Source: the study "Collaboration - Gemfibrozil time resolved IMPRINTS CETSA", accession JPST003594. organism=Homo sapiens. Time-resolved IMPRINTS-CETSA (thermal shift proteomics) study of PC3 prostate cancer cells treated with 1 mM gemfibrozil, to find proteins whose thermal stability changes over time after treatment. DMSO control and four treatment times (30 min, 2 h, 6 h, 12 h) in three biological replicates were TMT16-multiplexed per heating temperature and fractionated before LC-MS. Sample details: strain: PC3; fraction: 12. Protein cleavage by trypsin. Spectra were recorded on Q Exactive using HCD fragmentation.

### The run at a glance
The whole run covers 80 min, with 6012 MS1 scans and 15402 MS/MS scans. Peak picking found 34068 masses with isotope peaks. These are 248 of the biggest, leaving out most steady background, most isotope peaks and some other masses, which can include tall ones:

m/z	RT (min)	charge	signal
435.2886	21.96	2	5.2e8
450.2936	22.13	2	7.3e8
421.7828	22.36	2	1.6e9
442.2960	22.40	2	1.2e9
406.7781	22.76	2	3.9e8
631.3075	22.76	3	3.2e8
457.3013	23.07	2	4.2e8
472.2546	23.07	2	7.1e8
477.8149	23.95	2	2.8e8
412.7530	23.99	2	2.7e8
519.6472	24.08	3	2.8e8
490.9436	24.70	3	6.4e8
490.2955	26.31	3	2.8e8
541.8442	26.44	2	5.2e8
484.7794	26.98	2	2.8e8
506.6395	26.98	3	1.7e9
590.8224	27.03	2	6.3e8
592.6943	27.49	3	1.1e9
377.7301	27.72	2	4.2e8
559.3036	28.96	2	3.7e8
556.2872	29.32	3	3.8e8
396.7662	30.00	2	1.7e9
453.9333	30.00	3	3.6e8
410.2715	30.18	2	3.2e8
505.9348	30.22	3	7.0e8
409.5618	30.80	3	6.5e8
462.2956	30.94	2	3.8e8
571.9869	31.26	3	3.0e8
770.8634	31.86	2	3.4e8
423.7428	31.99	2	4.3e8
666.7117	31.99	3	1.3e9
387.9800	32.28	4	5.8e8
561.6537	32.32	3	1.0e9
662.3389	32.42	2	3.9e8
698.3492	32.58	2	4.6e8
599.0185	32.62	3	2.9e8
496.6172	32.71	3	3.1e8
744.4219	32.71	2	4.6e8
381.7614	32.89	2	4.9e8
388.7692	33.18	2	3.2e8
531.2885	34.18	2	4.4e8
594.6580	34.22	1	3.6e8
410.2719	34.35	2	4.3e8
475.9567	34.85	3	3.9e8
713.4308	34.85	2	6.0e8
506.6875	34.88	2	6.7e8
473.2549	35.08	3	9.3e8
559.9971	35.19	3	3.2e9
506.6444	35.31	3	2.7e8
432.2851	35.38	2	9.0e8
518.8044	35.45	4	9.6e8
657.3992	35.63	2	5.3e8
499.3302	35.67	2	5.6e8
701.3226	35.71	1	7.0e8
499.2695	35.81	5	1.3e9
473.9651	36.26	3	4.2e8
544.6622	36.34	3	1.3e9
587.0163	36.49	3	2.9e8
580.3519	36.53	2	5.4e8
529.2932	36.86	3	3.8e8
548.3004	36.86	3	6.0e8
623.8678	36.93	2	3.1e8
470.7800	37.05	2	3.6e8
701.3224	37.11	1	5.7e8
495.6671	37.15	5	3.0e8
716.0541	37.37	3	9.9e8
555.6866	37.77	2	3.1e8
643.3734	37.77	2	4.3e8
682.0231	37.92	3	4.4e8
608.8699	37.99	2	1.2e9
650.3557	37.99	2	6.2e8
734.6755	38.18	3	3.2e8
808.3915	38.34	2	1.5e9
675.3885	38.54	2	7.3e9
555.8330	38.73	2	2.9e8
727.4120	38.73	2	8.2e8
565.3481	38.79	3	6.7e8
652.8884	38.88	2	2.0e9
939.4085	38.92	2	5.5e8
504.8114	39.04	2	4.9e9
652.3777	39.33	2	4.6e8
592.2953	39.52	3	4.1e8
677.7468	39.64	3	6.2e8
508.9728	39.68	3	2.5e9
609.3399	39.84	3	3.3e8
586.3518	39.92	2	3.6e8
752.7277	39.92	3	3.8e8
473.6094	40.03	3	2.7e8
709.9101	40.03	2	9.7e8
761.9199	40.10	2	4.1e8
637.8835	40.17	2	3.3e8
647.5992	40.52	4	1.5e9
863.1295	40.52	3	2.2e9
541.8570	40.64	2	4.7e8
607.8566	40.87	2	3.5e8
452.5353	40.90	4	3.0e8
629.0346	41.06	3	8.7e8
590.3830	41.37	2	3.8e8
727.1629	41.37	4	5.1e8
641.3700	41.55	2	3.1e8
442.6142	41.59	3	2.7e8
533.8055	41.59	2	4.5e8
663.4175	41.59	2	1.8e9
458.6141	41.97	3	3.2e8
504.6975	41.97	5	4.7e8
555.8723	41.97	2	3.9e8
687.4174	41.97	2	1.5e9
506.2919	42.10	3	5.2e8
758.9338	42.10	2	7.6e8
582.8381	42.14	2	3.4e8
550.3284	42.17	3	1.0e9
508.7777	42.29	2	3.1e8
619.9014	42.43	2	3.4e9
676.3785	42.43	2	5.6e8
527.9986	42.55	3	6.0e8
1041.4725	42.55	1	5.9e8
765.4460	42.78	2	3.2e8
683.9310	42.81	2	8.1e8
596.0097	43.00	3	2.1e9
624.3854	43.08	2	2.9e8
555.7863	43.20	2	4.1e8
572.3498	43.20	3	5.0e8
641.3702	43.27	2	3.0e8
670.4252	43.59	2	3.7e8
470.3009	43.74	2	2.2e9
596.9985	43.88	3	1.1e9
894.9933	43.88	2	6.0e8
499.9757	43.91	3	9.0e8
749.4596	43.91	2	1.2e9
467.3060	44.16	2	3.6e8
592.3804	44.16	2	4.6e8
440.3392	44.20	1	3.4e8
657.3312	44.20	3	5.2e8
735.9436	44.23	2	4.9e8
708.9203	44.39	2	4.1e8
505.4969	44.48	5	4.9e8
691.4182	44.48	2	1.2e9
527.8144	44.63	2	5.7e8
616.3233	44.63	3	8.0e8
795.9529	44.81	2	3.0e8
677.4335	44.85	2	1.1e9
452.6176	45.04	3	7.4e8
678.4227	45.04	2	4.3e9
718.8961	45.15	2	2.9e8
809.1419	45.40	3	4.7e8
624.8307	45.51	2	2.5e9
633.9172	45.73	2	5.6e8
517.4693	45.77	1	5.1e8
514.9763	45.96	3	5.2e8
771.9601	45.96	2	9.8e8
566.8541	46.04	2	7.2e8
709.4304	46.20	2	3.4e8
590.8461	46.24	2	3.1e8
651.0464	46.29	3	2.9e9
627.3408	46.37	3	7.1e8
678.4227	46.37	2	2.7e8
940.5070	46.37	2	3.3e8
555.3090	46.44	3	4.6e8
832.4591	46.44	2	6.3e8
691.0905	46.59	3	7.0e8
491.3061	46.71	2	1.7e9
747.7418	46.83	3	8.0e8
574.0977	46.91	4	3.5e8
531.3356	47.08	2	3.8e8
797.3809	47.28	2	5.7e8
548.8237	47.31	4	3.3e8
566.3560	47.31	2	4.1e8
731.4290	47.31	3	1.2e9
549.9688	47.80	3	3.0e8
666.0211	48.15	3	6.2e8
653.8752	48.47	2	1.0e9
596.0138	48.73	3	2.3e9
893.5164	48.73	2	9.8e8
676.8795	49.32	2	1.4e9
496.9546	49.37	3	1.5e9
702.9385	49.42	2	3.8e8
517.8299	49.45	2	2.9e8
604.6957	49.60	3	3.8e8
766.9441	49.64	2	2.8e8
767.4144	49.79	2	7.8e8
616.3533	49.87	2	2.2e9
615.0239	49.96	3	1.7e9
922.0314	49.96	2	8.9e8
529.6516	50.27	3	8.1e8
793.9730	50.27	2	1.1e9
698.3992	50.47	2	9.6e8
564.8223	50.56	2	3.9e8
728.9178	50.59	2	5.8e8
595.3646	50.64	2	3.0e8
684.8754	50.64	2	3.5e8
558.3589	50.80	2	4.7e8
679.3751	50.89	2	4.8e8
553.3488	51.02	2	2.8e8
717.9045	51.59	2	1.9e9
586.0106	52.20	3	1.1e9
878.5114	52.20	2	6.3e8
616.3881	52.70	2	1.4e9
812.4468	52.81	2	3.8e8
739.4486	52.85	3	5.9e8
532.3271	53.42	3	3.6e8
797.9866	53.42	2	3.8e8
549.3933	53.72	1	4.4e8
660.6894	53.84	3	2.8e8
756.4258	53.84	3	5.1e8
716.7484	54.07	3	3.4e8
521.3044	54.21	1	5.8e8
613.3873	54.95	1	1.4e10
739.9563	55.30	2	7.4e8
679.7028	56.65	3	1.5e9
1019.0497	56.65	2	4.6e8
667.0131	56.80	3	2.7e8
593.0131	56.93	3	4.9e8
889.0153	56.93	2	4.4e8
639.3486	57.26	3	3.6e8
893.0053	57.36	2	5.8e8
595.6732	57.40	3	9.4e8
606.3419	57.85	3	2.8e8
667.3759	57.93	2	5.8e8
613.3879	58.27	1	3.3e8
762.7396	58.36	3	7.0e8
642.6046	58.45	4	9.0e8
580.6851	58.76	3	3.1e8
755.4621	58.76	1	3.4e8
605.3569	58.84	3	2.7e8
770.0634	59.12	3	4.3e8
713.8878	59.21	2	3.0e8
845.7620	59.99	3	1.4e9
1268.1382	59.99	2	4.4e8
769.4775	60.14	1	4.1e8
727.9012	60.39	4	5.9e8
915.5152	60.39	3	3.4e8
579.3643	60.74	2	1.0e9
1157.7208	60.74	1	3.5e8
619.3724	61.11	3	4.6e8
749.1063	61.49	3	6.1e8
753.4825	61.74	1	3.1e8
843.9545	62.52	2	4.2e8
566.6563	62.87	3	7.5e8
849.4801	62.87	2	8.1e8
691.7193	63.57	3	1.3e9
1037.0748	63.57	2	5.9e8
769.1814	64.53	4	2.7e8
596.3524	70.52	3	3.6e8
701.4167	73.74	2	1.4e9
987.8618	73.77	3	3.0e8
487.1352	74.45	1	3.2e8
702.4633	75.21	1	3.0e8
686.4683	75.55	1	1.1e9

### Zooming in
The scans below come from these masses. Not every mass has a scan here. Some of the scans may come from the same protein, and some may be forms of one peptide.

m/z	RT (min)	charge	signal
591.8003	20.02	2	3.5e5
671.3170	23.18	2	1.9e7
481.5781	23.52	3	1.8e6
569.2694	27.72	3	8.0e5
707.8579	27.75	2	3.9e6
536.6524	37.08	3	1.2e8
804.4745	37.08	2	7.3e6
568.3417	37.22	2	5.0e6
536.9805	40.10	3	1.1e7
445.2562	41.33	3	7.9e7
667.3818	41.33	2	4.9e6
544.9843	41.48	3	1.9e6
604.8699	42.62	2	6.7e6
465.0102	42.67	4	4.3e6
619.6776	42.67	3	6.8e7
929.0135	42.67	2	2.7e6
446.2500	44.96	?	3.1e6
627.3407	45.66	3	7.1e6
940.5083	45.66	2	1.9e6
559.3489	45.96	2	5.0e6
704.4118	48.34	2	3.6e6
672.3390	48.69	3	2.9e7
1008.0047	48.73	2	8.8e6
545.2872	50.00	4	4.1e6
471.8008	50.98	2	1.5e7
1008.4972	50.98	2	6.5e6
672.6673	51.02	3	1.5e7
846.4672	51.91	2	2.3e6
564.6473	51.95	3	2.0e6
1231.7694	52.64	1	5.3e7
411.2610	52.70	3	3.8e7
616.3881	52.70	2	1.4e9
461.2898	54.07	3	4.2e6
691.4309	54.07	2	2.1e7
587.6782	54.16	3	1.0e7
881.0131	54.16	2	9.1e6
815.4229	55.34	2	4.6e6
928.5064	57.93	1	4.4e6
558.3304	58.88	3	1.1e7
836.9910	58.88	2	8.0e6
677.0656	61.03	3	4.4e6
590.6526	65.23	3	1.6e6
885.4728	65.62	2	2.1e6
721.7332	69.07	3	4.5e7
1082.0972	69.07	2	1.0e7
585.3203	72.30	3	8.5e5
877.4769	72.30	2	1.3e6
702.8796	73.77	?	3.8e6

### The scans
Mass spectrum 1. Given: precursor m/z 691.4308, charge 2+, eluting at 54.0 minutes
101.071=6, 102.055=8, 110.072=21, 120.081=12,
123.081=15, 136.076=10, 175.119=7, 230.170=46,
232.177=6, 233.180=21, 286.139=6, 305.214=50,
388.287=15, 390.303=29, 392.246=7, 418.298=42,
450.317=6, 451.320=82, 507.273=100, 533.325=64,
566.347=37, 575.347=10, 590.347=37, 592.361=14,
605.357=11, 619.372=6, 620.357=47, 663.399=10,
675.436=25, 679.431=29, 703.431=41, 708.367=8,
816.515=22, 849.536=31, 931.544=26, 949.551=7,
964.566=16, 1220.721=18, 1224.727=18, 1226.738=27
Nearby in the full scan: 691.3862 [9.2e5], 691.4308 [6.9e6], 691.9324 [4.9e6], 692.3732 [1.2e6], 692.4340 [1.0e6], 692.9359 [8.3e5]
Annotated peaks: 286.139 = int DGI, 305.214 = intact tag, 390.303 = a1, 418.298 = b1, 451.320 = y1, 533.325 = b2, 566.347 = y2, 590.347 = b3, 675.436 = a4, 679.431 = y3, 703.431 = b4, 816.515 = b5, 849.536 = y5, 931.544 = b6, 964.566 = y6
Likeliest peptide: (tmtpro)-IDGIIDK(tmtpro), 90% / (tmtpro)-LDGILDK(tmtpro), 10%
The sequence fits with Ile and with Leu.

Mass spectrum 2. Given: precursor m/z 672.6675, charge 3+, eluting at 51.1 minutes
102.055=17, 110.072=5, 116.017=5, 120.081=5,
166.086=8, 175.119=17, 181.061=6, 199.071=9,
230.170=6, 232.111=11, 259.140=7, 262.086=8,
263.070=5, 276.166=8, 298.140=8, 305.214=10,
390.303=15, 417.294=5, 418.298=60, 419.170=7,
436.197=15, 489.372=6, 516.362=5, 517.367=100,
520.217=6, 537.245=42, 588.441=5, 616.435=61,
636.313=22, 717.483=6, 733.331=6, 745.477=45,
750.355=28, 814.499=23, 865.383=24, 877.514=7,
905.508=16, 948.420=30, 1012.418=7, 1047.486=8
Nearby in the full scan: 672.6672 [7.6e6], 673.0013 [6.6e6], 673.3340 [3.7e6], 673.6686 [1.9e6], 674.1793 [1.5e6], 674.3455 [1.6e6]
Annotated peaks: 102.055 = E immonium, 175.119 = y1, 259.140 = y2-17, 262.086 = int TC(cam), 263.070 = int M(ox)N(deam), 276.166 = y2, 305.214 = intact tag, 390.303 = a1, 418.298 = b1, 419.170 = y3-17, 436.197 = y3, 489.372 = a2, 517.367 = b2, 520.217 = y4-17, 537.245 = y4, 588.441 = a3, 616.435 = b3, 636.313 = y5, 717.483 = a4, 733.331 = y6-17, 745.477 = b4, 750.355 = y6, 865.383 = y7, 877.514 = a5, 905.508 = b5, 948.420 = y8-64, 1012.418 = y8, 1047.486 = y9-64
Likeliest peptide: (tmtpro)-LVVEC(cam)VM(ox)N(deam)NVTC(cam)TR, 99%

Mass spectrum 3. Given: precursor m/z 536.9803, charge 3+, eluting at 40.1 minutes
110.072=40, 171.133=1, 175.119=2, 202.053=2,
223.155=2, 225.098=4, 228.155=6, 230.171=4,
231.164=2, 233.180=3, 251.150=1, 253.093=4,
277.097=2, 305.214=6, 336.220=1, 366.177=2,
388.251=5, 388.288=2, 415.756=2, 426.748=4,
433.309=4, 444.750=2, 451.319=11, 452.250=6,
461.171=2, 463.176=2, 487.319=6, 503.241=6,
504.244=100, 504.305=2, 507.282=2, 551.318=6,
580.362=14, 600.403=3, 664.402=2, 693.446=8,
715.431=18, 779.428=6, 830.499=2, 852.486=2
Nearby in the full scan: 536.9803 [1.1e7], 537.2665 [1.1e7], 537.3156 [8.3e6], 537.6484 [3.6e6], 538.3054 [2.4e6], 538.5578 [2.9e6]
Annotated peaks: 110.072 = H immonium, 305.214 = intact tag, 366.177 = int IN(deam)H, 415.756 = y4(2+), 433.309 = y1-18, 451.319 = y1, 452.250 = b1, 487.319 = b2-64, 551.318 = b2, 580.362 = y2, 600.403 = b3-64, 664.402 = b3, 693.446 = y3, 715.431 = b4-64, 779.428 = b4, 830.499 = y4, 852.486 = b5-64
Likeliest peptide: (tmtpro)-M(ox)VIN(deam)HLEK(tmtpro), 99%

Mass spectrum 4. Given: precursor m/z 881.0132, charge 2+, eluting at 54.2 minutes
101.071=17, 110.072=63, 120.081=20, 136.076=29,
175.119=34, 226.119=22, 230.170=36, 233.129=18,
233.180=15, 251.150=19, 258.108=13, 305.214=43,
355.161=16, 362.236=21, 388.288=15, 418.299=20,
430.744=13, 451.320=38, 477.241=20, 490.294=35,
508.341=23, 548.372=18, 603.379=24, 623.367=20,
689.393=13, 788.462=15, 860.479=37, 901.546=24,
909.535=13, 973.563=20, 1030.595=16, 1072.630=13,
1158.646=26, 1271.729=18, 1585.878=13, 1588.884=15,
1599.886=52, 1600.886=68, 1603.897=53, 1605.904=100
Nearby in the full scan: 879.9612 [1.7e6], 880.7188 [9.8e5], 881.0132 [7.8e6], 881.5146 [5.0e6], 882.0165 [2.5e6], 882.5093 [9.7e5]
Annotated peaks: 101.071 = Q immonium, 175.119 = y1, 305.214 = intact tag, 362.236 = b1, 477.241 = y5, 490.294 = b2, 603.379 = b3, 689.393 = y7, 788.462 = y8, 860.479 = b5, 901.546 = y9, 973.563 = b6, 1030.595 = y10, 1072.630 = b7, 1158.646 = y11, 1271.729 = y12
Likeliest peptide: (tmtpro)-GQIQEIVLVGGSTR, 99%

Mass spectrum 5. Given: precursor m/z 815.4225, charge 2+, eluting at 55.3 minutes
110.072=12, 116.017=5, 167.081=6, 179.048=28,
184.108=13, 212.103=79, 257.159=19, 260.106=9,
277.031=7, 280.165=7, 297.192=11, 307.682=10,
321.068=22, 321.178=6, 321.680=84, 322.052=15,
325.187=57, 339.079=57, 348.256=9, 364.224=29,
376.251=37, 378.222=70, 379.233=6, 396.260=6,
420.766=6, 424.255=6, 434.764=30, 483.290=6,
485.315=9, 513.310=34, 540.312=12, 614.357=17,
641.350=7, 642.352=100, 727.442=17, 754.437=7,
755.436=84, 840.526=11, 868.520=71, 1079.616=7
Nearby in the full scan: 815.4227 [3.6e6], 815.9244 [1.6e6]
Annotated peaks: 110.072 = H immonium, 179.048 = y1, 184.108 = int PN-28, 212.103 = int PN, 260.106 = int VC(cam), 321.068 = y2-18, 325.187 = int LPN, 339.079 = y2, 348.256 = a1, 376.251 = b1, 424.255 = int PNLV, 434.764 = b5(2+), 483.290 = b6(2+), 485.315 = a2, 513.310 = b2, 540.312 = b7(2+), 614.357 = a3, 642.352 = b3, 727.442 = a4, 755.436 = b4, 840.526 = a5, 868.520 = b5, 1079.616 = b7
Likeliest peptide: (tmtpro)-AHEILPNLVC(cam)C(cam), 99%

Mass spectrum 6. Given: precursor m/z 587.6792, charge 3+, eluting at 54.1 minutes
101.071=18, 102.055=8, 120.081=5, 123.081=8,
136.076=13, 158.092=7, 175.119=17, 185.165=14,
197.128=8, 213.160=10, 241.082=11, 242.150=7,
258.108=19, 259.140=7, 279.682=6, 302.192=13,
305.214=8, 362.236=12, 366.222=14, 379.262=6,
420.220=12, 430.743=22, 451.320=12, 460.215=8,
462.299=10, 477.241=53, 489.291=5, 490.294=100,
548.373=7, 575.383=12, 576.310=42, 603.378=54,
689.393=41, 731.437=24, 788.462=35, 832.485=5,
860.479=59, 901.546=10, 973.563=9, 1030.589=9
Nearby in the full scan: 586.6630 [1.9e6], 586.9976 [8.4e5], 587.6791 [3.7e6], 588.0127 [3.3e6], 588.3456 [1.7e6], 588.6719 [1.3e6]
The same neutral mass as scan 4, in a different charge state and at about the same time. Shared peaks include that scan's b5, b6, y1, y5, y7, y8, y9 and y10.
Annotated peaks: 101.071 = Q immonium, 102.055 = E immonium, 158.092 = y1-17, 175.119 = y1, 185.165 = int IV-28, 213.160 = int IV, 242.150 = int QI, 258.108 = int QE, 259.140 = y2-17, 305.214 = intact tag, 362.236 = b1, 420.220 = y4, 460.215 = y5-17, 462.299 = a2, 477.241 = y5, 490.294 = b2, 575.383 = a3, 576.310 = y6, 603.378 = b3, 689.393 = y7, 731.437 = b4, 788.462 = y8, 832.485 = a5, 860.479 = b5, 901.546 = y9, 973.563 = b6, 1030.589 = y10
Likeliest peptide: (tmtpro)-GQIQEIVLVGGSTR, 99%

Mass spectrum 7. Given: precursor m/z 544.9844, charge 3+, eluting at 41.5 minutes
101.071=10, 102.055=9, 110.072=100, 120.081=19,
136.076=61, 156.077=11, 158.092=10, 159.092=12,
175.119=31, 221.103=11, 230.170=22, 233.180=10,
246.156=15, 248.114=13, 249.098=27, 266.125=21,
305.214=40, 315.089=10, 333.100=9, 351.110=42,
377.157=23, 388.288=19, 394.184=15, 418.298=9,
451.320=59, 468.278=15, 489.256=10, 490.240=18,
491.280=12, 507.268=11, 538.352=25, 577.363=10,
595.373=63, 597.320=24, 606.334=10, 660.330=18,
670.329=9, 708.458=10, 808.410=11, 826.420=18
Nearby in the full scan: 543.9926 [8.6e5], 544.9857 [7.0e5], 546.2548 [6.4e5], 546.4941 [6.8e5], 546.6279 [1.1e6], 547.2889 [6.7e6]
Annotated peaks: 101.071 = a1, 110.072 = H immonium, 136.076 = Y immonium, 248.114 = b2-18, 249.098 = b2-17, 266.125 = b2, 305.214 = intact tag, 377.157 = b3-17, 394.184 = b3, 451.320 = y1, 489.256 = b4-18, 490.240 = b4-17, 507.268 = b4, 538.352 = y2, 577.363 = y3-18, 595.373 = y3, 670.329 = b5, 708.458 = y4, 808.410 = b7-18, 826.420 = b7
Likeliest peptide: QHQLYVGVLGSK(tmtpro), 99%

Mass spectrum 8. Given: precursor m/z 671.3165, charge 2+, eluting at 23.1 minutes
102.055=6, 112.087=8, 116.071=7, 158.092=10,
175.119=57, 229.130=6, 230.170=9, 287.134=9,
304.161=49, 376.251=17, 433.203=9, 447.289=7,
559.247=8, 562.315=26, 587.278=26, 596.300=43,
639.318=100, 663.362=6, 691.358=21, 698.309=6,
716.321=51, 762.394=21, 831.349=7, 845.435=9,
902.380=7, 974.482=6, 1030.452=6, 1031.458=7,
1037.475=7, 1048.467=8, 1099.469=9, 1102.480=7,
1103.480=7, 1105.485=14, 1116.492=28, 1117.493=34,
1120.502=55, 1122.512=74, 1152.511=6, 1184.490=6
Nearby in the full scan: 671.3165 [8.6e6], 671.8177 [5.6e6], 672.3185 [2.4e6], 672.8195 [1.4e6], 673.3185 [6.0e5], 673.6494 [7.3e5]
Annotated peaks: 102.055 = E immonium, 112.087 = R-17 immonium, 158.092 = y1-17, 175.119 = y1, 287.134 = y2-17, 304.161 = y2, 376.251 = b1, 433.203 = y3, 447.289 = b2, 562.315 = b3, 587.278 = y5-64, 639.318 = precursor-64(2+), 663.362 = a4, 691.358 = b4, 716.321 = y6-64, 762.394 = b5, 831.349 = y7-64, 845.435 = b6-64, 902.380 = y8-64
Likeliest peptide: (tmtpro)-AADEAM(ox)EER, 99%

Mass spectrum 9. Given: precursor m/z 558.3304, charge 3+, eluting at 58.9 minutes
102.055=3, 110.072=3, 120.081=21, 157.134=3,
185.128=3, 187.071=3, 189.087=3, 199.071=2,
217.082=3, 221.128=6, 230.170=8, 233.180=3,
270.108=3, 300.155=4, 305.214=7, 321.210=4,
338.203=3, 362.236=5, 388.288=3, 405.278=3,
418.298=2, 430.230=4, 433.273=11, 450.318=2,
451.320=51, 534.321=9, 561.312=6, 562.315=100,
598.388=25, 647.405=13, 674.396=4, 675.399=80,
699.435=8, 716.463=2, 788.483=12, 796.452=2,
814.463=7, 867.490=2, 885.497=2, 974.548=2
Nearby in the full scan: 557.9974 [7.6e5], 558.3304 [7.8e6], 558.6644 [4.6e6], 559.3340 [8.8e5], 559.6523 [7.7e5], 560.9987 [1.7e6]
Annotated peaks: 102.055 = E immonium, 120.081 = F immonium, 157.134 = int LA-28, 185.128 = int LA, 187.071 = int AD, 189.087 = int DT-28, 199.071 = int DT-18, 217.082 = int DT, 300.155 = int LAD, 305.214 = intact tag, 362.236 = b1, 405.278 = a2, 433.273 = b2, 451.320 = y1, 534.321 = a3, 562.315 = b3, 598.388 = y2, 647.405 = a4, 675.399 = b4, 699.435 = y3, 788.483 = b5, 796.452 = y4-18, 814.463 = y4, 867.490 = y5-18, 885.497 = y5, 974.548 = b7
Likeliest peptide: (tmtpro)-GAEILADTFK(tmtpro), 99%

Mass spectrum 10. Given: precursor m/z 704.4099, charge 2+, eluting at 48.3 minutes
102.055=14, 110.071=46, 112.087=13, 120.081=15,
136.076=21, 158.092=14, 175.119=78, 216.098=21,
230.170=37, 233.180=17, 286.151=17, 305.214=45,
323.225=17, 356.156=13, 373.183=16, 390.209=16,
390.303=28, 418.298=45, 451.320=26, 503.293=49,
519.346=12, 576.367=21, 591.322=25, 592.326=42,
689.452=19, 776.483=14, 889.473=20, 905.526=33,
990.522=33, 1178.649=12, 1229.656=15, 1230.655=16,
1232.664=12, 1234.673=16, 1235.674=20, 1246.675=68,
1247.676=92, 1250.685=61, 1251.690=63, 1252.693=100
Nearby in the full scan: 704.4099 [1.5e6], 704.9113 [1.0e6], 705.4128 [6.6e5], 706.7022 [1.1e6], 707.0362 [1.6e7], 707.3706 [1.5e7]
Annotated peaks: 102.055 = E immonium, 112.087 = R-17 immonium, 158.092 = y1-17, 175.119 = y1, 286.151 = y2-17, 305.214 = intact tag, 373.183 = y3-17, 390.209 = y3, 390.303 = a1, 418.298 = b1, 503.293 = y4, 519.346 = b2, 576.367 = b3, 689.452 = b4, 776.483 = b5, 889.473 = y8, 905.526 = b6, 990.522 = y9
Likeliest peptide: (tmtpro)-LTGLSEISQR, 99%

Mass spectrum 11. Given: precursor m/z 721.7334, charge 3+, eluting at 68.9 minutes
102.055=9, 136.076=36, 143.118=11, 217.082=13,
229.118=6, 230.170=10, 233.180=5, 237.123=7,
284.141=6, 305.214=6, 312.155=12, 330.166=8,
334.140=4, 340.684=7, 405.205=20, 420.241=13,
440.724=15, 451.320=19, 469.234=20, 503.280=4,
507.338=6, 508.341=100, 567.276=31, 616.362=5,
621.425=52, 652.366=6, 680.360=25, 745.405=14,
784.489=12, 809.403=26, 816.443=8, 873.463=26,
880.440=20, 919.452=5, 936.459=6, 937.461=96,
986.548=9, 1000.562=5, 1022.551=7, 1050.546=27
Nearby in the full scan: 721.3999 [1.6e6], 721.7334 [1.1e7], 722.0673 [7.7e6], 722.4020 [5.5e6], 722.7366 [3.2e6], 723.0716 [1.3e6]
Annotated peaks: 102.055 = E immonium, 136.076 = Y immonium, 217.082 = int DT, 229.118 = int LD, 305.214 = intact tag, 312.155 = int LDT-18, 330.166 = int LDT, 420.241 = b1, 451.320 = y1, 503.280 = b2-64, 508.341 = y2, 567.276 = b2, 616.362 = b3-64, 621.425 = y3, 652.366 = a3, 680.360 = b3, 745.405 = b4-64, 784.489 = y4, 809.403 = b4, 816.443 = b5-64, 873.463 = b6-64, 880.440 = b5, 919.452 = b6-18, 937.461 = b6, 986.548 = b7-64, 1000.562 = y6, 1022.551 = a7, 1050.546 = b7
Likeliest peptide: (tmtpro)-DM(ox)LEAGILDTYLGK(tmtpro), 99%

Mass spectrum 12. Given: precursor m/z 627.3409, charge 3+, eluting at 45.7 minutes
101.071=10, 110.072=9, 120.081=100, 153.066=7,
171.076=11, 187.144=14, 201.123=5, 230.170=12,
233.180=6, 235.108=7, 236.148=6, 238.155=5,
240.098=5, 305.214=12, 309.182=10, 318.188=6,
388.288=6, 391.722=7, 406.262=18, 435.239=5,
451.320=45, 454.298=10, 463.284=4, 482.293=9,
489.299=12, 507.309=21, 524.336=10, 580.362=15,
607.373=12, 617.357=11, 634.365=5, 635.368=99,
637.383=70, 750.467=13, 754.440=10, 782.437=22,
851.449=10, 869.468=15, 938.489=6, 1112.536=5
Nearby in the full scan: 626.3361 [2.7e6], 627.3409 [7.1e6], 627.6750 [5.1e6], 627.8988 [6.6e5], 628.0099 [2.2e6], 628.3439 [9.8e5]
Annotated peaks: 101.071 = Q immonium, 120.081 = F immonium, 235.108 = int FS, 305.214 = intact tag, 406.262 = b1, 451.320 = y1, 489.299 = b2-18, 507.309 = b2, 580.362 = y2, 607.373 = a3, 617.357 = b3-18, 635.368 = b3, 637.383 = y3, 750.467 = y4, 754.440 = a4, 782.437 = b4, 869.468 = b5, 1112.536 = b7-18
Likeliest peptide: (tmtpro)-TTQFSC(cam)TLGEK(tmtpro), 99%

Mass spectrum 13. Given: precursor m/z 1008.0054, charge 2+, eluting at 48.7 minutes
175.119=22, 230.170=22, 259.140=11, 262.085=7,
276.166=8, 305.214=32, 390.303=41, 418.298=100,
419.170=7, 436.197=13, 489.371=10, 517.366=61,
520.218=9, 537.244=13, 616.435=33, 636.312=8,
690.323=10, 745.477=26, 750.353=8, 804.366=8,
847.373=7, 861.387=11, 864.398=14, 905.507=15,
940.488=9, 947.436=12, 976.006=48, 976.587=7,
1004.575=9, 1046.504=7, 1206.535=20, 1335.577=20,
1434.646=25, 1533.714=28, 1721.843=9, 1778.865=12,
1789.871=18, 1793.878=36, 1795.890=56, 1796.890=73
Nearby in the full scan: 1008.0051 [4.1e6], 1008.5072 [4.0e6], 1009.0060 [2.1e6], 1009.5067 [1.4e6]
Compared with scan 2, this peptide measures about 0.98 Da lighter. Shared peaks include that scan's b4, b5, y1, y2, y3, y4, y5 and y6. Moved by the same mass: that scan's y7 to 864.398.
Annotated peaks: 175.119 = y1, 259.140 = y2-17, 262.085 = int M(ox)N, 276.166 = y2, 305.214 = intact tag, 390.303 = a1, 418.298 = b1, 419.170 = y3-17, 436.197 = y3, 489.371 = a2, 517.366 = b2, 520.218 = y4-17, 537.244 = y4, 616.435 = b3, 636.312 = y5, 745.477 = b4, 750.353 = y6, 847.373 = y7-17, 864.398 = y7, 905.507 = b5, 947.436 = y8-64, 976.006 = precursor-64(2+), 976.587 = a6, 1004.575 = b6, 1046.504 = y9-64, 1206.535 = y10-64, 1335.577 = y11-64, 1434.646 = y12-64, 1533.714 = y13-64, 1721.843 = b12-18
Likeliest peptide: (tmtpro)-LVVEC(cam)VM(ox)NNVTC(cam)TR, 99%

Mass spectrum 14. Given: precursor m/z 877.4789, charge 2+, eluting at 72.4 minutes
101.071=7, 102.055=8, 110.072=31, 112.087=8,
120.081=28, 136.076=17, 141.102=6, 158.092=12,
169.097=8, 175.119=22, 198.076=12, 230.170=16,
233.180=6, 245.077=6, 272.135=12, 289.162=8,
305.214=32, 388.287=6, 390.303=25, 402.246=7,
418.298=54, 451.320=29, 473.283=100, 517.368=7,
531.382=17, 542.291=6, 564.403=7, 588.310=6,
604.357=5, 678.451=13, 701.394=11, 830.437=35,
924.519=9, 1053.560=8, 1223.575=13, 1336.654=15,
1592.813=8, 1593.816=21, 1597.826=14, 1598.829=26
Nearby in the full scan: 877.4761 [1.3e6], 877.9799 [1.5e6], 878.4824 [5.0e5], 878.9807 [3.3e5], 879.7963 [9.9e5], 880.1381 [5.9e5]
Annotated peaks: 102.055 = E immonium, 112.087 = R-17 immonium, 120.081 = F immonium, 158.092 = y1-17, 175.119 = y1, 245.077 = int DE, 272.135 = y3-17, 289.162 = y3, 305.214 = intact tag, 390.303 = a1, 402.246 = y4, 418.298 = b1, 473.283 = y5, 531.382 = b2, 588.310 = y6, 678.451 = b3, 701.394 = y7, 830.437 = y8, 924.519 = b5, 1053.560 = b6, 1223.575 = y11, 1336.654 = y12
Likeliest peptide: (tmtpro)-IIFMDEIDAIGGR, 99%

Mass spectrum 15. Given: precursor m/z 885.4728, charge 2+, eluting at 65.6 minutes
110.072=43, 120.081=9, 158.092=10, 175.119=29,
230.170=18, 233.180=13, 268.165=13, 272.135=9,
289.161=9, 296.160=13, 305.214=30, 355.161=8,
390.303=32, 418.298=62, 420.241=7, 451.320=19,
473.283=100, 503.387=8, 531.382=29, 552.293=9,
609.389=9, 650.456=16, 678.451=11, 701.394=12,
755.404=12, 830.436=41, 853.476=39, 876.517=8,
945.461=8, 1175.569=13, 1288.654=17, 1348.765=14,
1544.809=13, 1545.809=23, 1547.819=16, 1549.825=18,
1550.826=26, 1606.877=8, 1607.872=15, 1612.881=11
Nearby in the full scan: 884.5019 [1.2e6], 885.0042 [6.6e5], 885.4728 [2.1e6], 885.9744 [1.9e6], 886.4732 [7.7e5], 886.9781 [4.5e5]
Compared with scan 14, the neutral mass is about 15.99 Da heavier. Shared peaks include scan 14's b1, b2, b3, y1, y3, y5, y7 and y8.
Annotated peaks: 120.081 = F immonium, 158.092 = y1-17, 175.119 = y1, 272.135 = y3-17, 289.161 = y3, 305.214 = intact tag, 390.303 = a1, 418.298 = b1, 473.283 = y5, 503.387 = a2, 531.382 = b2, 650.456 = a3, 678.451 = b3, 701.394 = y7, 830.436 = y8, 853.476 = precursor-64(2+), 876.517 = b5-64, 945.461 = y9, 1175.569 = y11-64, 1288.654 = y12-64
Likeliest peptide: (tmtpro)-IIFM(ox)DEIDAIGGR, 99%

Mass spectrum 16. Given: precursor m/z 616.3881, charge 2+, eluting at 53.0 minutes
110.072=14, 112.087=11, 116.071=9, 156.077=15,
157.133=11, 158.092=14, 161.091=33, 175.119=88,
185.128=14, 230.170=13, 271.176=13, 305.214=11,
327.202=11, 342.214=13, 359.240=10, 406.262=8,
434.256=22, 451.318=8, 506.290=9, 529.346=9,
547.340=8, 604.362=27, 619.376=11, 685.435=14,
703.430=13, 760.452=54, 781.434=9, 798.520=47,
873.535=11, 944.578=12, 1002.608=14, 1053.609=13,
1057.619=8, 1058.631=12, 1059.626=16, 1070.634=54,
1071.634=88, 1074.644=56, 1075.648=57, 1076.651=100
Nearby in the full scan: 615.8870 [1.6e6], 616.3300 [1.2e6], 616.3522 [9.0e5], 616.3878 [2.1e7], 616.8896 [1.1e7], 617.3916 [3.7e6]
Annotated peaks: 112.087 = R-17 immonium, 158.092 = y1-17, 175.119 = y1, 271.176 = y2-17, 305.214 = intact tag, 327.202 = int LGVG, 342.214 = y3-17, 359.240 = y3, 406.262 = a1, 434.256 = b1, 529.346 = y5, 547.340 = b2, 604.362 = b3, 685.435 = y7, 703.430 = b4, 760.452 = b5, 798.520 = y8, 873.535 = b6, 944.578 = b7
Likeliest peptide: (tmtpro)-ELGVGIALR, 99%

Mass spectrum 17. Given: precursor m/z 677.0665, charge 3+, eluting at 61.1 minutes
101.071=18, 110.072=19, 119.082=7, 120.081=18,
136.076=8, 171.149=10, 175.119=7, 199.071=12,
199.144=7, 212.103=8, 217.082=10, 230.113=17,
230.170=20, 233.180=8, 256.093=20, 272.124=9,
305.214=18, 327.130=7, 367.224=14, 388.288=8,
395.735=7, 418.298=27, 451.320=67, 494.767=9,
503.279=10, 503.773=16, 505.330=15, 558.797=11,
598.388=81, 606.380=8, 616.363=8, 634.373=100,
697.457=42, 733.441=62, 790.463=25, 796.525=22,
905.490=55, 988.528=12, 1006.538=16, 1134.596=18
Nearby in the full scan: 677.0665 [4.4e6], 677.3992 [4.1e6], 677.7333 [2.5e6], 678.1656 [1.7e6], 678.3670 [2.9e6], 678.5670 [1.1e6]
Annotated peaks: 101.071 = Q immonium, 120.081 = F immonium, 171.149 = int VV-28, 199.071 = int SE-18, 199.144 = int VV, 212.103 = int TQ-18, 217.082 = int SE, 230.113 = int TQ, 272.124 = int VGD, 305.214 = intact tag, 418.298 = b1, 451.320 = y1, 505.330 = b2, 598.388 = y2, 606.380 = a3, 616.363 = b3-18, 634.373 = b3, 697.457 = y3, 733.441 = b4, 790.463 = b5, 796.525 = y4, 905.490 = b6, 988.528 = b7-18, 1006.538 = b7, 1134.596 = b8
Likeliest peptide: (tmtpro)-LSEVGDTQVVVFK(tmtpro), 99%

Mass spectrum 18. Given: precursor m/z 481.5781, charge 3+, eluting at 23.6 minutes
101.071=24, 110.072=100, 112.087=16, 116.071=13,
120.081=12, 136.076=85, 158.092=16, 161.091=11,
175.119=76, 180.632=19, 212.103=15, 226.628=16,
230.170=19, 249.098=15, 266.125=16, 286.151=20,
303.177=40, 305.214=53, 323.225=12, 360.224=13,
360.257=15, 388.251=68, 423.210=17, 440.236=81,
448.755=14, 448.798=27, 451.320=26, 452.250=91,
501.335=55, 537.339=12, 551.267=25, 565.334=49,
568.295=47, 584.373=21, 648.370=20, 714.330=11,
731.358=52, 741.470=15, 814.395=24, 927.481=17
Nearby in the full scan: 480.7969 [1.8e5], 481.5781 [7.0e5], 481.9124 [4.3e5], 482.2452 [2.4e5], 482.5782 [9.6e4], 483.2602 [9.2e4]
Annotated peaks: 101.071 = Q immonium, 110.072 = H immonium, 112.087 = R-17 immonium, 136.076 = Y immonium, 158.092 = y1-17, 175.119 = y1, 266.125 = int QH, 286.151 = y2-17, 303.177 = y2, 305.214 = intact tag, 423.210 = y3-17, 440.236 = y3, 452.250 = b1, 501.335 = b2-64, 537.339 = a2, 551.267 = y4-17, 565.334 = b2, 568.295 = y4, 648.370 = b3-64, 714.330 = y5-17, 731.358 = y5, 814.395 = y6-64, 927.481 = y7-64
Likeliest peptide: (tmtpro)-M(ox)LM(ox)YQHQR, 99%

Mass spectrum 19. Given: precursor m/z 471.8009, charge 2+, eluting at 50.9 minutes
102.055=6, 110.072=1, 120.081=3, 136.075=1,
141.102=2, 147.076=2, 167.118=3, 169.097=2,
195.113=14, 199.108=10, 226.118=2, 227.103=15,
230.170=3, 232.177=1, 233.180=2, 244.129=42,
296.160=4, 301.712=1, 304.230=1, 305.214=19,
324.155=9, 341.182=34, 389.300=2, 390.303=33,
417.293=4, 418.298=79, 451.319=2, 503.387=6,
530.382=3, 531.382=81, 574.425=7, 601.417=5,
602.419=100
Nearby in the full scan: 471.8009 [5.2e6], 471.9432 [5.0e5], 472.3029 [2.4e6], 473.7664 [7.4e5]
Annotated peaks: 169.097 = y2-18, 226.118 = y3-18, 244.129 = y3, 305.214 = intact tag, 341.182 = y4, 390.303 = a1, 418.298 = b1, 503.387 = a2, 531.382 = b2, 574.425 = a3, 602.419 = b3
Likeliest peptide: (tmtpro)-LIAPGPA, 40% / (tmtpro)-ILAPGPA, 40%
The sequence fits with Ile and with Leu.

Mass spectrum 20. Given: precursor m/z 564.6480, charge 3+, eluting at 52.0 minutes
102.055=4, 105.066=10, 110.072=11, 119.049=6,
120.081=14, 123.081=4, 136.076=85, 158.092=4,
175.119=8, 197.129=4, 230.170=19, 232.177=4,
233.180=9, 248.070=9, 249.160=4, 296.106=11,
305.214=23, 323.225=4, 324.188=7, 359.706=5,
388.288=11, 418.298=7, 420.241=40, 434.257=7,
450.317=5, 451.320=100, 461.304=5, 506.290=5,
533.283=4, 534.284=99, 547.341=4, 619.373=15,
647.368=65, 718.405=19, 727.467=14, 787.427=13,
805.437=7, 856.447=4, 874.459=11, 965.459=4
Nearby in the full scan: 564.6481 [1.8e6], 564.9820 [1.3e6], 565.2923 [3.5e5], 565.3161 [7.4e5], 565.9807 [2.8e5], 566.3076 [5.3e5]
Annotated peaks: 136.076 = Y immonium, 248.070 = int SC(cam), 305.214 = intact tag, 420.241 = b1, 451.320 = y1, 506.290 = a2, 534.284 = b2, 619.373 = a3, 647.368 = b3, 718.405 = b4, 727.467 = y3, 787.427 = b5-18, 805.437 = b5, 965.459 = b6
Likeliest peptide: (tmtpro)-N(deam)NLASC(cam)YLK(tmtpro), 98%

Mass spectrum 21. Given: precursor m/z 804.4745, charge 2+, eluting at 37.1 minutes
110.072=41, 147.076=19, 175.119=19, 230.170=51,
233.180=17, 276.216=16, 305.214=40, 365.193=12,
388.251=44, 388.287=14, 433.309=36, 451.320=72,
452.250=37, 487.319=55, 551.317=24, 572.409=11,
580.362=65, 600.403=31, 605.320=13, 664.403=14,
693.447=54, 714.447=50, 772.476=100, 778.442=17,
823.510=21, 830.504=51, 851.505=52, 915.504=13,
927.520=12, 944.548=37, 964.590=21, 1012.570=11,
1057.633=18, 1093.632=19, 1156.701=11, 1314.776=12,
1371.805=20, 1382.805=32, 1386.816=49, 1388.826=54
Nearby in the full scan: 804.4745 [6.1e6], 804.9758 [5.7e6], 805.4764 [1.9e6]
Compared with scan 3, this peptide measures about 0.98 Da lighter. The peaks in common include that scan's b1, b2, b3, y1, y2, y3 and y4. Moved by the same mass: that scan's b4 to 778.442.
Annotated peaks: 110.072 = H immonium, 305.214 = intact tag, 365.193 = int INH, 433.309 = y1-18, 451.320 = y1, 452.250 = b1, 487.319 = b2-64, 551.317 = b2, 580.362 = y2, 600.403 = b3-64, 664.403 = b3, 693.447 = y3, 714.447 = b4-64, 772.476 = precursor-64(2+), 778.442 = b4, 830.504 = y4, 851.505 = b5-64, 915.504 = b5, 927.520 = y5-17, 944.548 = y5, 964.590 = b6-64, 1057.633 = y6, 1093.632 = b7-64, 1156.701 = y7
Likeliest peptide: (tmtpro)-M(ox)VINHLEK(tmtpro), 99%

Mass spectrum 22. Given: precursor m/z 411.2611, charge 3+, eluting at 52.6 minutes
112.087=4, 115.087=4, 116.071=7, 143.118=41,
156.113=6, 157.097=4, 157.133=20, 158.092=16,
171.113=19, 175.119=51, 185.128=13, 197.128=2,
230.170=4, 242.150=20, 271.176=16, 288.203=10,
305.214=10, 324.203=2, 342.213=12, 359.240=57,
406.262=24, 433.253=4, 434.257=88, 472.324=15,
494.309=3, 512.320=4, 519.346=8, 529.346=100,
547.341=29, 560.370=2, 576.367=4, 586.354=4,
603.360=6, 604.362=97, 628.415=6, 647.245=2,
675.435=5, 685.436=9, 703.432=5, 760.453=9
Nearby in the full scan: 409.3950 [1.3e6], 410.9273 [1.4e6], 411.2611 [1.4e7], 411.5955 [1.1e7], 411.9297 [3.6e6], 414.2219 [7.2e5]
The same neutral mass as scan 16, at another charge and at about the same time. Shared peaks include that scan's b2, b3, b4, b5, y1, y3, y5 and y7.
Annotated peaks: 112.087 = R-17 immonium, 143.118 = int LG-28, 157.097 = int GV, 157.133 = int IA-28, 158.092 = y1-17, 171.113 = int LG, 175.119 = y1, 185.128 = int IA, 242.150 = int GIA, 271.176 = y2-17, 288.203 = y2, 305.214 = intact tag, 342.213 = y3-17, 359.240 = y3, 406.262 = a1, 434.257 = b1, 472.324 = y4, 512.320 = y5-17, 519.346 = a2, 529.346 = y5, 547.341 = b2, 576.367 = a3, 586.354 = b3-18, 604.362 = b3, 628.415 = y6, 675.435 = a4, 685.436 = y7, 703.432 = b4, 760.453 = b5
Likeliest peptide: (tmtpro)-ELGVGIALR, 99%

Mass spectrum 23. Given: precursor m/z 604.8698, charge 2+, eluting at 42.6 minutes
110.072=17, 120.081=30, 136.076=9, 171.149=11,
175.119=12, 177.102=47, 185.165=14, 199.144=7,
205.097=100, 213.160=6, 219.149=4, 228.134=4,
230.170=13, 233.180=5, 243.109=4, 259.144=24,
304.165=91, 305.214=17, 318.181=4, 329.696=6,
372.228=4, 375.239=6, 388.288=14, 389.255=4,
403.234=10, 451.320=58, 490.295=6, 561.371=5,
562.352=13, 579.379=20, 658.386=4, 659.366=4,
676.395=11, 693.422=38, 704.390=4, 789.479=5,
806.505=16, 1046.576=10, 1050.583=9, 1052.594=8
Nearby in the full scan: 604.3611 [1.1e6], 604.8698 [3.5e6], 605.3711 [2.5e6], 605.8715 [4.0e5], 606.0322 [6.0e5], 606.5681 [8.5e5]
Annotated peaks: 120.081 = F immonium, 175.119 = y1, 304.165 = y2, 305.214 = intact tag, 403.234 = y3, 676.395 = b3-17, 693.422 = b3, 789.479 = b4-17, 806.505 = b4
Likeliest peptide: (tmtpro)-FQLIVER, 85%

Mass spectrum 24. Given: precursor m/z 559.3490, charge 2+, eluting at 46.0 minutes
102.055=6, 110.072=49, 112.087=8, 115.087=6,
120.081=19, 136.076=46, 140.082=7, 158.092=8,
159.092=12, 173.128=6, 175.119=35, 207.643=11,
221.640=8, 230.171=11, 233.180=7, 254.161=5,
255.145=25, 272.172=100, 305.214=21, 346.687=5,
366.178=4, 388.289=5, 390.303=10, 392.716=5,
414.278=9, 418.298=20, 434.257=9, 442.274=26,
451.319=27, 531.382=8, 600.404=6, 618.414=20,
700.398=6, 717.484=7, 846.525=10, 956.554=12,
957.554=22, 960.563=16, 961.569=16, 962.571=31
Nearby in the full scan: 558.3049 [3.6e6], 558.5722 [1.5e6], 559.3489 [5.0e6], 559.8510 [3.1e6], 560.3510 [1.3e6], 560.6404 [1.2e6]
Annotated peaks: 102.055 = E immonium, 112.087 = R-17 immonium, 158.092 = y1-17, 175.119 = y1, 254.161 = y2-18, 255.145 = y2-17, 272.172 = y2, 305.214 = intact tag, 390.303 = a1, 418.298 = b1, 531.382 = b2, 600.404 = b3-18, 618.414 = b3, 700.398 = y6, 717.484 = b4, 846.525 = b5
Likeliest peptide: (tmtpro)-ILSVEPR, 95%

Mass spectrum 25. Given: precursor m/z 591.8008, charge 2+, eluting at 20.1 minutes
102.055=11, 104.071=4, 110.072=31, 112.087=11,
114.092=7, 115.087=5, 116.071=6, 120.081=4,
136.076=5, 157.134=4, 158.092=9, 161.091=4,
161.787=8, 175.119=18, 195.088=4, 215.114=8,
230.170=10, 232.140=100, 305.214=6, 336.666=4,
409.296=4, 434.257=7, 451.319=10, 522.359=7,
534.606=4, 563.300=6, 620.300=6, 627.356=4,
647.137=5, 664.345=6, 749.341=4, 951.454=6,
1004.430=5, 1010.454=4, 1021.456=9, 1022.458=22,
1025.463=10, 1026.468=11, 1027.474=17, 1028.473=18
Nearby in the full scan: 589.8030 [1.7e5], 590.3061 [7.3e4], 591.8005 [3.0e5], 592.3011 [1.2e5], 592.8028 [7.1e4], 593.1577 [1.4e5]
Annotated peaks: 102.055 = E immonium, 112.087 = R-17 immonium, 158.092 = y1-17, 175.119 = y1, 215.114 = y2-17, 232.140 = y2, 305.214 = intact tag, 434.257 = b1, 563.300 = b2, 620.300 = y6, 664.345 = b3, 749.341 = y7, 951.454 = b6
Likeliest peptide: (tmtpro)-EETTADGR, 99%

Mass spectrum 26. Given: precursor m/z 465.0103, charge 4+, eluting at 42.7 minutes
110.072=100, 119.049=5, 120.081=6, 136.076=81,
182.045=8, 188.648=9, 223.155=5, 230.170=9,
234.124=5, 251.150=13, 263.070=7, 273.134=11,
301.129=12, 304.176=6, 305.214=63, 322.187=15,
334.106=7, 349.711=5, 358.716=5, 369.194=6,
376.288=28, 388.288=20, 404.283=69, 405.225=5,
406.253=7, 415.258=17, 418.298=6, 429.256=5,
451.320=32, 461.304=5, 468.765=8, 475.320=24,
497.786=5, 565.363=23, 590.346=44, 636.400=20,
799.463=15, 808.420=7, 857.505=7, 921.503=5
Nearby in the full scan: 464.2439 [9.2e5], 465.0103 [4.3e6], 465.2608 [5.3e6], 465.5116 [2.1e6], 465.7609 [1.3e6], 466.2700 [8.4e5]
Annotated peaks: 110.072 = H immonium, 136.076 = Y immonium, 223.155 = int LH-28, 251.150 = int LH, 263.070 = int DM(ox), 273.134 = int HY-28, 301.129 = int HY, 305.214 = intact tag, 322.187 = int ALH, 334.106 = int ADM(ox), 376.288 = a1, 404.283 = b1, 451.320 = y1, 468.765 = y5(2+), 475.320 = b2, 565.363 = y2, 590.346 = b3, 636.400 = y3, 799.463 = y4, 808.420 = b5, 857.505 = b6-64, 921.503 = b6
Likeliest peptide: (tmtpro)-VADM(ox)ALHYANK(tmtpro), 99%

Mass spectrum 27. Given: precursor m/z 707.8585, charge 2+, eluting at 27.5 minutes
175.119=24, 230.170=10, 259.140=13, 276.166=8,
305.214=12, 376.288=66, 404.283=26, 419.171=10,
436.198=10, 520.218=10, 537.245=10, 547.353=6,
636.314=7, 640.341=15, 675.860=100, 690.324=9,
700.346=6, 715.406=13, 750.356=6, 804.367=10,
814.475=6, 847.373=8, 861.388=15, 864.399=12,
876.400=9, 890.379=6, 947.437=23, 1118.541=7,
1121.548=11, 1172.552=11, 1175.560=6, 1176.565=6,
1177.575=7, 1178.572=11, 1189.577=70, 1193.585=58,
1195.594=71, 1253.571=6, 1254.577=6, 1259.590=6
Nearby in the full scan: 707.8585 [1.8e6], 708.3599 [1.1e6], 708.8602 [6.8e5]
Relative to scan 13, the neutral mass is about 600.29 Da lighter. The peaks in common include scan 13's y1, y2, y3, y4, y5, y6 and y7. Moved by the same mass: scan 13's b6 to 404.283 (b1 here).
Annotated peaks: 175.119 = y1, 259.140 = y2-17, 276.166 = y2, 305.214 = intact tag, 376.288 = a1, 404.283 = b1, 419.171 = y3-17, 436.198 = y3, 520.218 = y4-17, 537.245 = y4, 636.314 = y5, 675.860 = precursor-64(2+), 715.406 = b4-64, 750.356 = y6, 814.475 = b5-64, 847.373 = y7-17, 864.399 = y7, 947.437 = y8-64, 1121.548 = b7-18
Likeliest peptide: (tmtpro)-VM(ox)NNVTC(cam)TR, 99%

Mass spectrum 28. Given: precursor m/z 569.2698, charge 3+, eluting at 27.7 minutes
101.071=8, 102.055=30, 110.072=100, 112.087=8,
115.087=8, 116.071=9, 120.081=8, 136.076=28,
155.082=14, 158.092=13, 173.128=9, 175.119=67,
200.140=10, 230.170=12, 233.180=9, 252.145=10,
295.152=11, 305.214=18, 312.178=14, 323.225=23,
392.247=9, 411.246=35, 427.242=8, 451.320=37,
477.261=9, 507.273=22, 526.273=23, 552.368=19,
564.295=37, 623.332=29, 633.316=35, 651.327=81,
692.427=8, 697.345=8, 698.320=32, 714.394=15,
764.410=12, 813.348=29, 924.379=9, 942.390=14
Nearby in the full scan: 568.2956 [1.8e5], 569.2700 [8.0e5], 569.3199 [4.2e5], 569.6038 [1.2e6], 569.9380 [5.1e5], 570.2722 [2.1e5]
Annotated peaks: 102.055 = E immonium, 110.072 = H immonium, 112.087 = R-17 immonium, 158.092 = y1-17, 175.119 = y1, 295.152 = y2-17, 305.214 = intact tag, 312.178 = y2, 392.247 = b1, 411.246 = y3, 507.273 = b2, 526.273 = y4, 564.295 = b3, 623.332 = a4, 633.316 = b4-18, 651.327 = b4, 698.320 = y6, 764.410 = b5, 813.348 = y7, 924.379 = y8-18, 942.390 = y8
Likeliest peptide: (tmtpro)-SDGSLEDGDDVHR, 99%

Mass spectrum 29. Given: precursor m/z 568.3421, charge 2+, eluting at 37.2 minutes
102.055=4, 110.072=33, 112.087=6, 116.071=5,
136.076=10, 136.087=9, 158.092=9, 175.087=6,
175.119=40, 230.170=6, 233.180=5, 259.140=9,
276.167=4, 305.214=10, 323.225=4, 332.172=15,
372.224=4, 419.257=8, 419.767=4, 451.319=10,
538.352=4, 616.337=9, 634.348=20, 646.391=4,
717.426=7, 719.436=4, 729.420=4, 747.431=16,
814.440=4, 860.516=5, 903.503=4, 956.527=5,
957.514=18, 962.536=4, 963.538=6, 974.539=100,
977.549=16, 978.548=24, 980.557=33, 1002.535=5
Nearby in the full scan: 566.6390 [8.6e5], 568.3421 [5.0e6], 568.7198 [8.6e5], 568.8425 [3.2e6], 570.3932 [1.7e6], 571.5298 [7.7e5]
Annotated peaks: 112.087 = R-17 immonium, 158.092 = y1-17, 175.119 = y1, 259.140 = y2-17, 276.167 = y2, 305.214 = intact tag, 372.224 = y3-17, 419.257 = b1, 616.337 = b4-18, 634.348 = b4, 646.391 = y6, 717.426 = y7, 719.436 = a5, 729.420 = b5-18, 747.431 = b5, 860.516 = b6
Likeliest peptide: (tmtpro)-NAGSLLTR, 99%

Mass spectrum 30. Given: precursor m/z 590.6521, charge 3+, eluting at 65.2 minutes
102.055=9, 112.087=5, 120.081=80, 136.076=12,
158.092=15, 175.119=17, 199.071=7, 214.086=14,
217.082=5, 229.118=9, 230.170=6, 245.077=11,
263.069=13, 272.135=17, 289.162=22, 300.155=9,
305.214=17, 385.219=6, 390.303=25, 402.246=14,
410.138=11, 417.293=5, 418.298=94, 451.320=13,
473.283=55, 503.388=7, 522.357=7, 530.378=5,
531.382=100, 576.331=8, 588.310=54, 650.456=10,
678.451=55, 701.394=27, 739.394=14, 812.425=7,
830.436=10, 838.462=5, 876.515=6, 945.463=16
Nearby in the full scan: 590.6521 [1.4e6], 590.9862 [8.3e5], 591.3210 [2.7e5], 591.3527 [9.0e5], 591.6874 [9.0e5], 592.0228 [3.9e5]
The same neutral mass as scan 15, at another charge and at about the same time. The peaks in common include scan 15's b2, b3, y1, y3, y5, y7, y8 and y9.
Annotated peaks: 102.055 = E immonium, 112.087 = R-17 immonium, 120.081 = F immonium, 158.092 = y1-17, 175.119 = y1, 217.082 = int DE-28, 229.118 = int ID, 245.077 = int DE, 263.069 = int M(ox)D, 272.135 = y3-17, 289.162 = y3, 300.155 = int IDA, 305.214 = intact tag, 385.219 = y4-17, 390.303 = a1, 402.246 = y4, 410.138 = int FM(ox)D, 418.298 = b1, 473.283 = y5, 503.388 = a2, 531.382 = b2, 588.310 = y6, 650.456 = a3, 678.451 = b3, 701.394 = y7, 812.425 = y8-18, 830.436 = y8, 876.515 = b5-64, 945.463 = y9
Likeliest peptide: (tmtpro)-IIFM(ox)DEIDAIGGR, 99%

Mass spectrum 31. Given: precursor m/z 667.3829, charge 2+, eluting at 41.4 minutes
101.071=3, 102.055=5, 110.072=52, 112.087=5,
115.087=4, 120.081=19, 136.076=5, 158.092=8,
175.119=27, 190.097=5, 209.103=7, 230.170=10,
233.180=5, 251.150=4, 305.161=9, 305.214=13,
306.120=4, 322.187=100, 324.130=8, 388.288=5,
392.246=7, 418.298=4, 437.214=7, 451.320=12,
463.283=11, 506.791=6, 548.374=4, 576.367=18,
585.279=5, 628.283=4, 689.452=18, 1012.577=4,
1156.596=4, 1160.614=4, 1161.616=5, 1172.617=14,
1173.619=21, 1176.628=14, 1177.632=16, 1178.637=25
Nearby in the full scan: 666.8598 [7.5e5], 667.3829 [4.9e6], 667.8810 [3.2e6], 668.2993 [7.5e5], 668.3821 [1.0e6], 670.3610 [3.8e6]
Annotated peaks: 110.072 = H immonium, 112.087 = R-17 immonium, 120.081 = F immonium, 158.092 = y1-17, 175.119 = y1, 209.103 = int HA, 251.150 = int LH, 305.161 = y2-17, 305.214 = intact tag, 322.187 = y2, 324.130 = int HAD, 392.246 = b1, 437.214 = y3, 463.283 = b2, 506.791 = b7(2+), 548.374 = a3, 576.367 = b3, 628.283 = y5-17, 689.452 = b4, 1012.577 = b7
Likeliest peptide: (tmtpro)-SALLHADFR, 99%

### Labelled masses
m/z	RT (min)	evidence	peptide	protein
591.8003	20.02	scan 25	(tmtpro)-EETTADGR	FABP5
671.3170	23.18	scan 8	(tmtpro)-AADEAM(ox)EER	TRMT1
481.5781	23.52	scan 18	(tmtpro)-M(ox)LM(ox)YQHQR	TRMT1
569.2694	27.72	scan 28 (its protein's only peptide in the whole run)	(tmtpro)-SDGSLEDGDDVHR	SERINC1 (rests on one peptide)
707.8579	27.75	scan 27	(tmtpro)-VM(ox)NNVTC(cam)TR	FABP5
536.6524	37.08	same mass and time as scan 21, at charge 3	(tmtpro)-M(ox)VINHLEK(tmtpro)	CCT8
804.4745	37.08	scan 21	(tmtpro)-M(ox)VINHLEK(tmtpro)	CCT8
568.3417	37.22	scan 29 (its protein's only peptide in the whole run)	(tmtpro)-NAGSLLTR	ATP6V1C1 (rests on one peptide)
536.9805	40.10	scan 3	(tmtpro)-M(ox)VIN(deam)HLEK(tmtpro)	CCT8
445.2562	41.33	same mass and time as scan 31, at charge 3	(tmtpro)-SALLHADFR	TRMT1
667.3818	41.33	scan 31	(tmtpro)-SALLHADFR	TRMT1
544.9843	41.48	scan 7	QHQLYVGVLGSK(tmtpro)	DDAH1
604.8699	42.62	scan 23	(tmtpro)-FQLIVER	CTC1
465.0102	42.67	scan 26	(tmtpro)-VADM(ox)ALHYANK(tmtpro)	CCT8
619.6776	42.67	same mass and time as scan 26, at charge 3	(tmtpro)-VADM(ox)ALHYANK(tmtpro)	CCT8
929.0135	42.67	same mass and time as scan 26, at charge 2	(tmtpro)-VADM(ox)ALHYANK(tmtpro)	CCT8
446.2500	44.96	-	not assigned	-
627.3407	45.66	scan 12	(tmtpro)-TTQFSC(cam)TLGEK(tmtpro)	FABP5
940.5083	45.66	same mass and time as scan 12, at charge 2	(tmtpro)-TTQFSC(cam)TLGEK(tmtpro)	FABP5
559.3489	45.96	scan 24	(tmtpro)-ILSVEPR	TRMT1 (or a close relative)
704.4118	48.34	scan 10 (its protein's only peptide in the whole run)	(tmtpro)-LTGLSEISQR	DOCK10 (rests on one peptide)
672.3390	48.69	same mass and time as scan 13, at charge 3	(tmtpro)-LVVEC(cam)VM(ox)NNVTC(cam)TR	FABP5
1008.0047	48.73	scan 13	(tmtpro)-LVVEC(cam)VM(ox)NNVTC(cam)TR	FABP5
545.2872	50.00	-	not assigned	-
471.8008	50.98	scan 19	(tmtpro)-LIAPGPA (only a guess)	CTC1 (or a close relative), if the peptide is right
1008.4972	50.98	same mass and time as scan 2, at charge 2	(tmtpro)-LVVEC(cam)VM(ox)N(deam)NVTC(cam)TR	FABP5
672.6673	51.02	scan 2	(tmtpro)-LVVEC(cam)VM(ox)N(deam)NVTC(cam)TR	FABP5
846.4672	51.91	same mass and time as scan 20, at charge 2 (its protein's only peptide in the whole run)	(tmtpro)-N(deam)NLASC(cam)YLK(tmtpro)	KLC1 (or a close relative) (rests on one peptide)
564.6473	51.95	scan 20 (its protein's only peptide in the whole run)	(tmtpro)-N(deam)NLASC(cam)YLK(tmtpro)	KLC1 (or a close relative) (rests on one peptide)
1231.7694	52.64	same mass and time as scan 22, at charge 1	(tmtpro)-ELGVGIALR	FABP5
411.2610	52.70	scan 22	(tmtpro)-ELGVGIALR	FABP5
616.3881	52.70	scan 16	(tmtpro)-ELGVGIALR	FABP5
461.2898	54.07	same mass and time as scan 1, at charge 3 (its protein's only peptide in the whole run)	(tmtpro)-IDGIIDK(tmtpro)	SYAP1 (or a close relative) (rests on one peptide)
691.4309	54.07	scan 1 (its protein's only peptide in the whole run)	(tmtpro)-IDGIIDK(tmtpro)	SYAP1 (or a close relative) (rests on one peptide)
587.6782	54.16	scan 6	(tmtpro)-GQIQEIVLVGGSTR	HSPA2
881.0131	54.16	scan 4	(tmtpro)-GQIQEIVLVGGSTR	HSPA2
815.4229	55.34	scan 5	(tmtpro)-AHEILPNLVC(cam)C(cam)	CCT8
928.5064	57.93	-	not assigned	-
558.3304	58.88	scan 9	(tmtpro)-GAEILADTFK(tmtpro)	DDAH1
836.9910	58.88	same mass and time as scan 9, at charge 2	(tmtpro)-GAEILADTFK(tmtpro)	DDAH1
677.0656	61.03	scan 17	(tmtpro)-LSEVGDTQVVVFK(tmtpro)	CCT8
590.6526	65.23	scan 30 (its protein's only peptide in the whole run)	(tmtpro)-IIFM(ox)DEIDAIGGR	PSMC6 (rests on one peptide)
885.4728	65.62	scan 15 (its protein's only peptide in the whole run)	(tmtpro)-IIFM(ox)DEIDAIGGR	PSMC6 (rests on one peptide)
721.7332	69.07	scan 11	(tmtpro)-DM(ox)LEAGILDTYLGK(tmtpro)	CCT8
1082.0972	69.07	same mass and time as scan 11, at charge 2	(tmtpro)-DM(ox)LEAGILDTYLGK(tmtpro)	CCT8
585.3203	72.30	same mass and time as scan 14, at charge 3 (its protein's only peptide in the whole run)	(tmtpro)-IIFMDEIDAIGGR	PSMC6 (rests on one peptide)
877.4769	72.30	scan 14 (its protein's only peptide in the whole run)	(tmtpro)-IIFMDEIDAIGGR	PSMC6 (rests on one peptide)
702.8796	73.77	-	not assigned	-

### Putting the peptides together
- Scans 2, 12, 13, 16, 22, 25 and 27: 5 peptides of Fatty acid-binding protein 5 (FABP5, Q01469). These scans cover residues 25-33, 62-72, 74-81 and 116-129 of its 135 residues.
- Scans 3, 5, 11, 17, 21 and 26: 5 peptides of T-complex protein 1 subunit theta (CCT8, P50990). These scans cover residues 55-62, 139-149, 297-307, 352-364 and 491-504 of its 548 residues.
- Scans 7 and 9: 2 peptides of N(G),N(G)-dimethylarginine dimethylaminohydrolase 1 (DDAH1, O94760). These scans cover residues 46-57 and 150-159 of its 285 residues.
- Scans 8, 18, 24 and 31: 4 peptides of tRNA (guanine(26)-N(2))-dimethyltransferase (TRMT1, Q9NXH9). These scans cover residues 215-222, 467-475, 522-528 and 571-579 of its 659 residues. 1 of the peptides could also come from a close relative.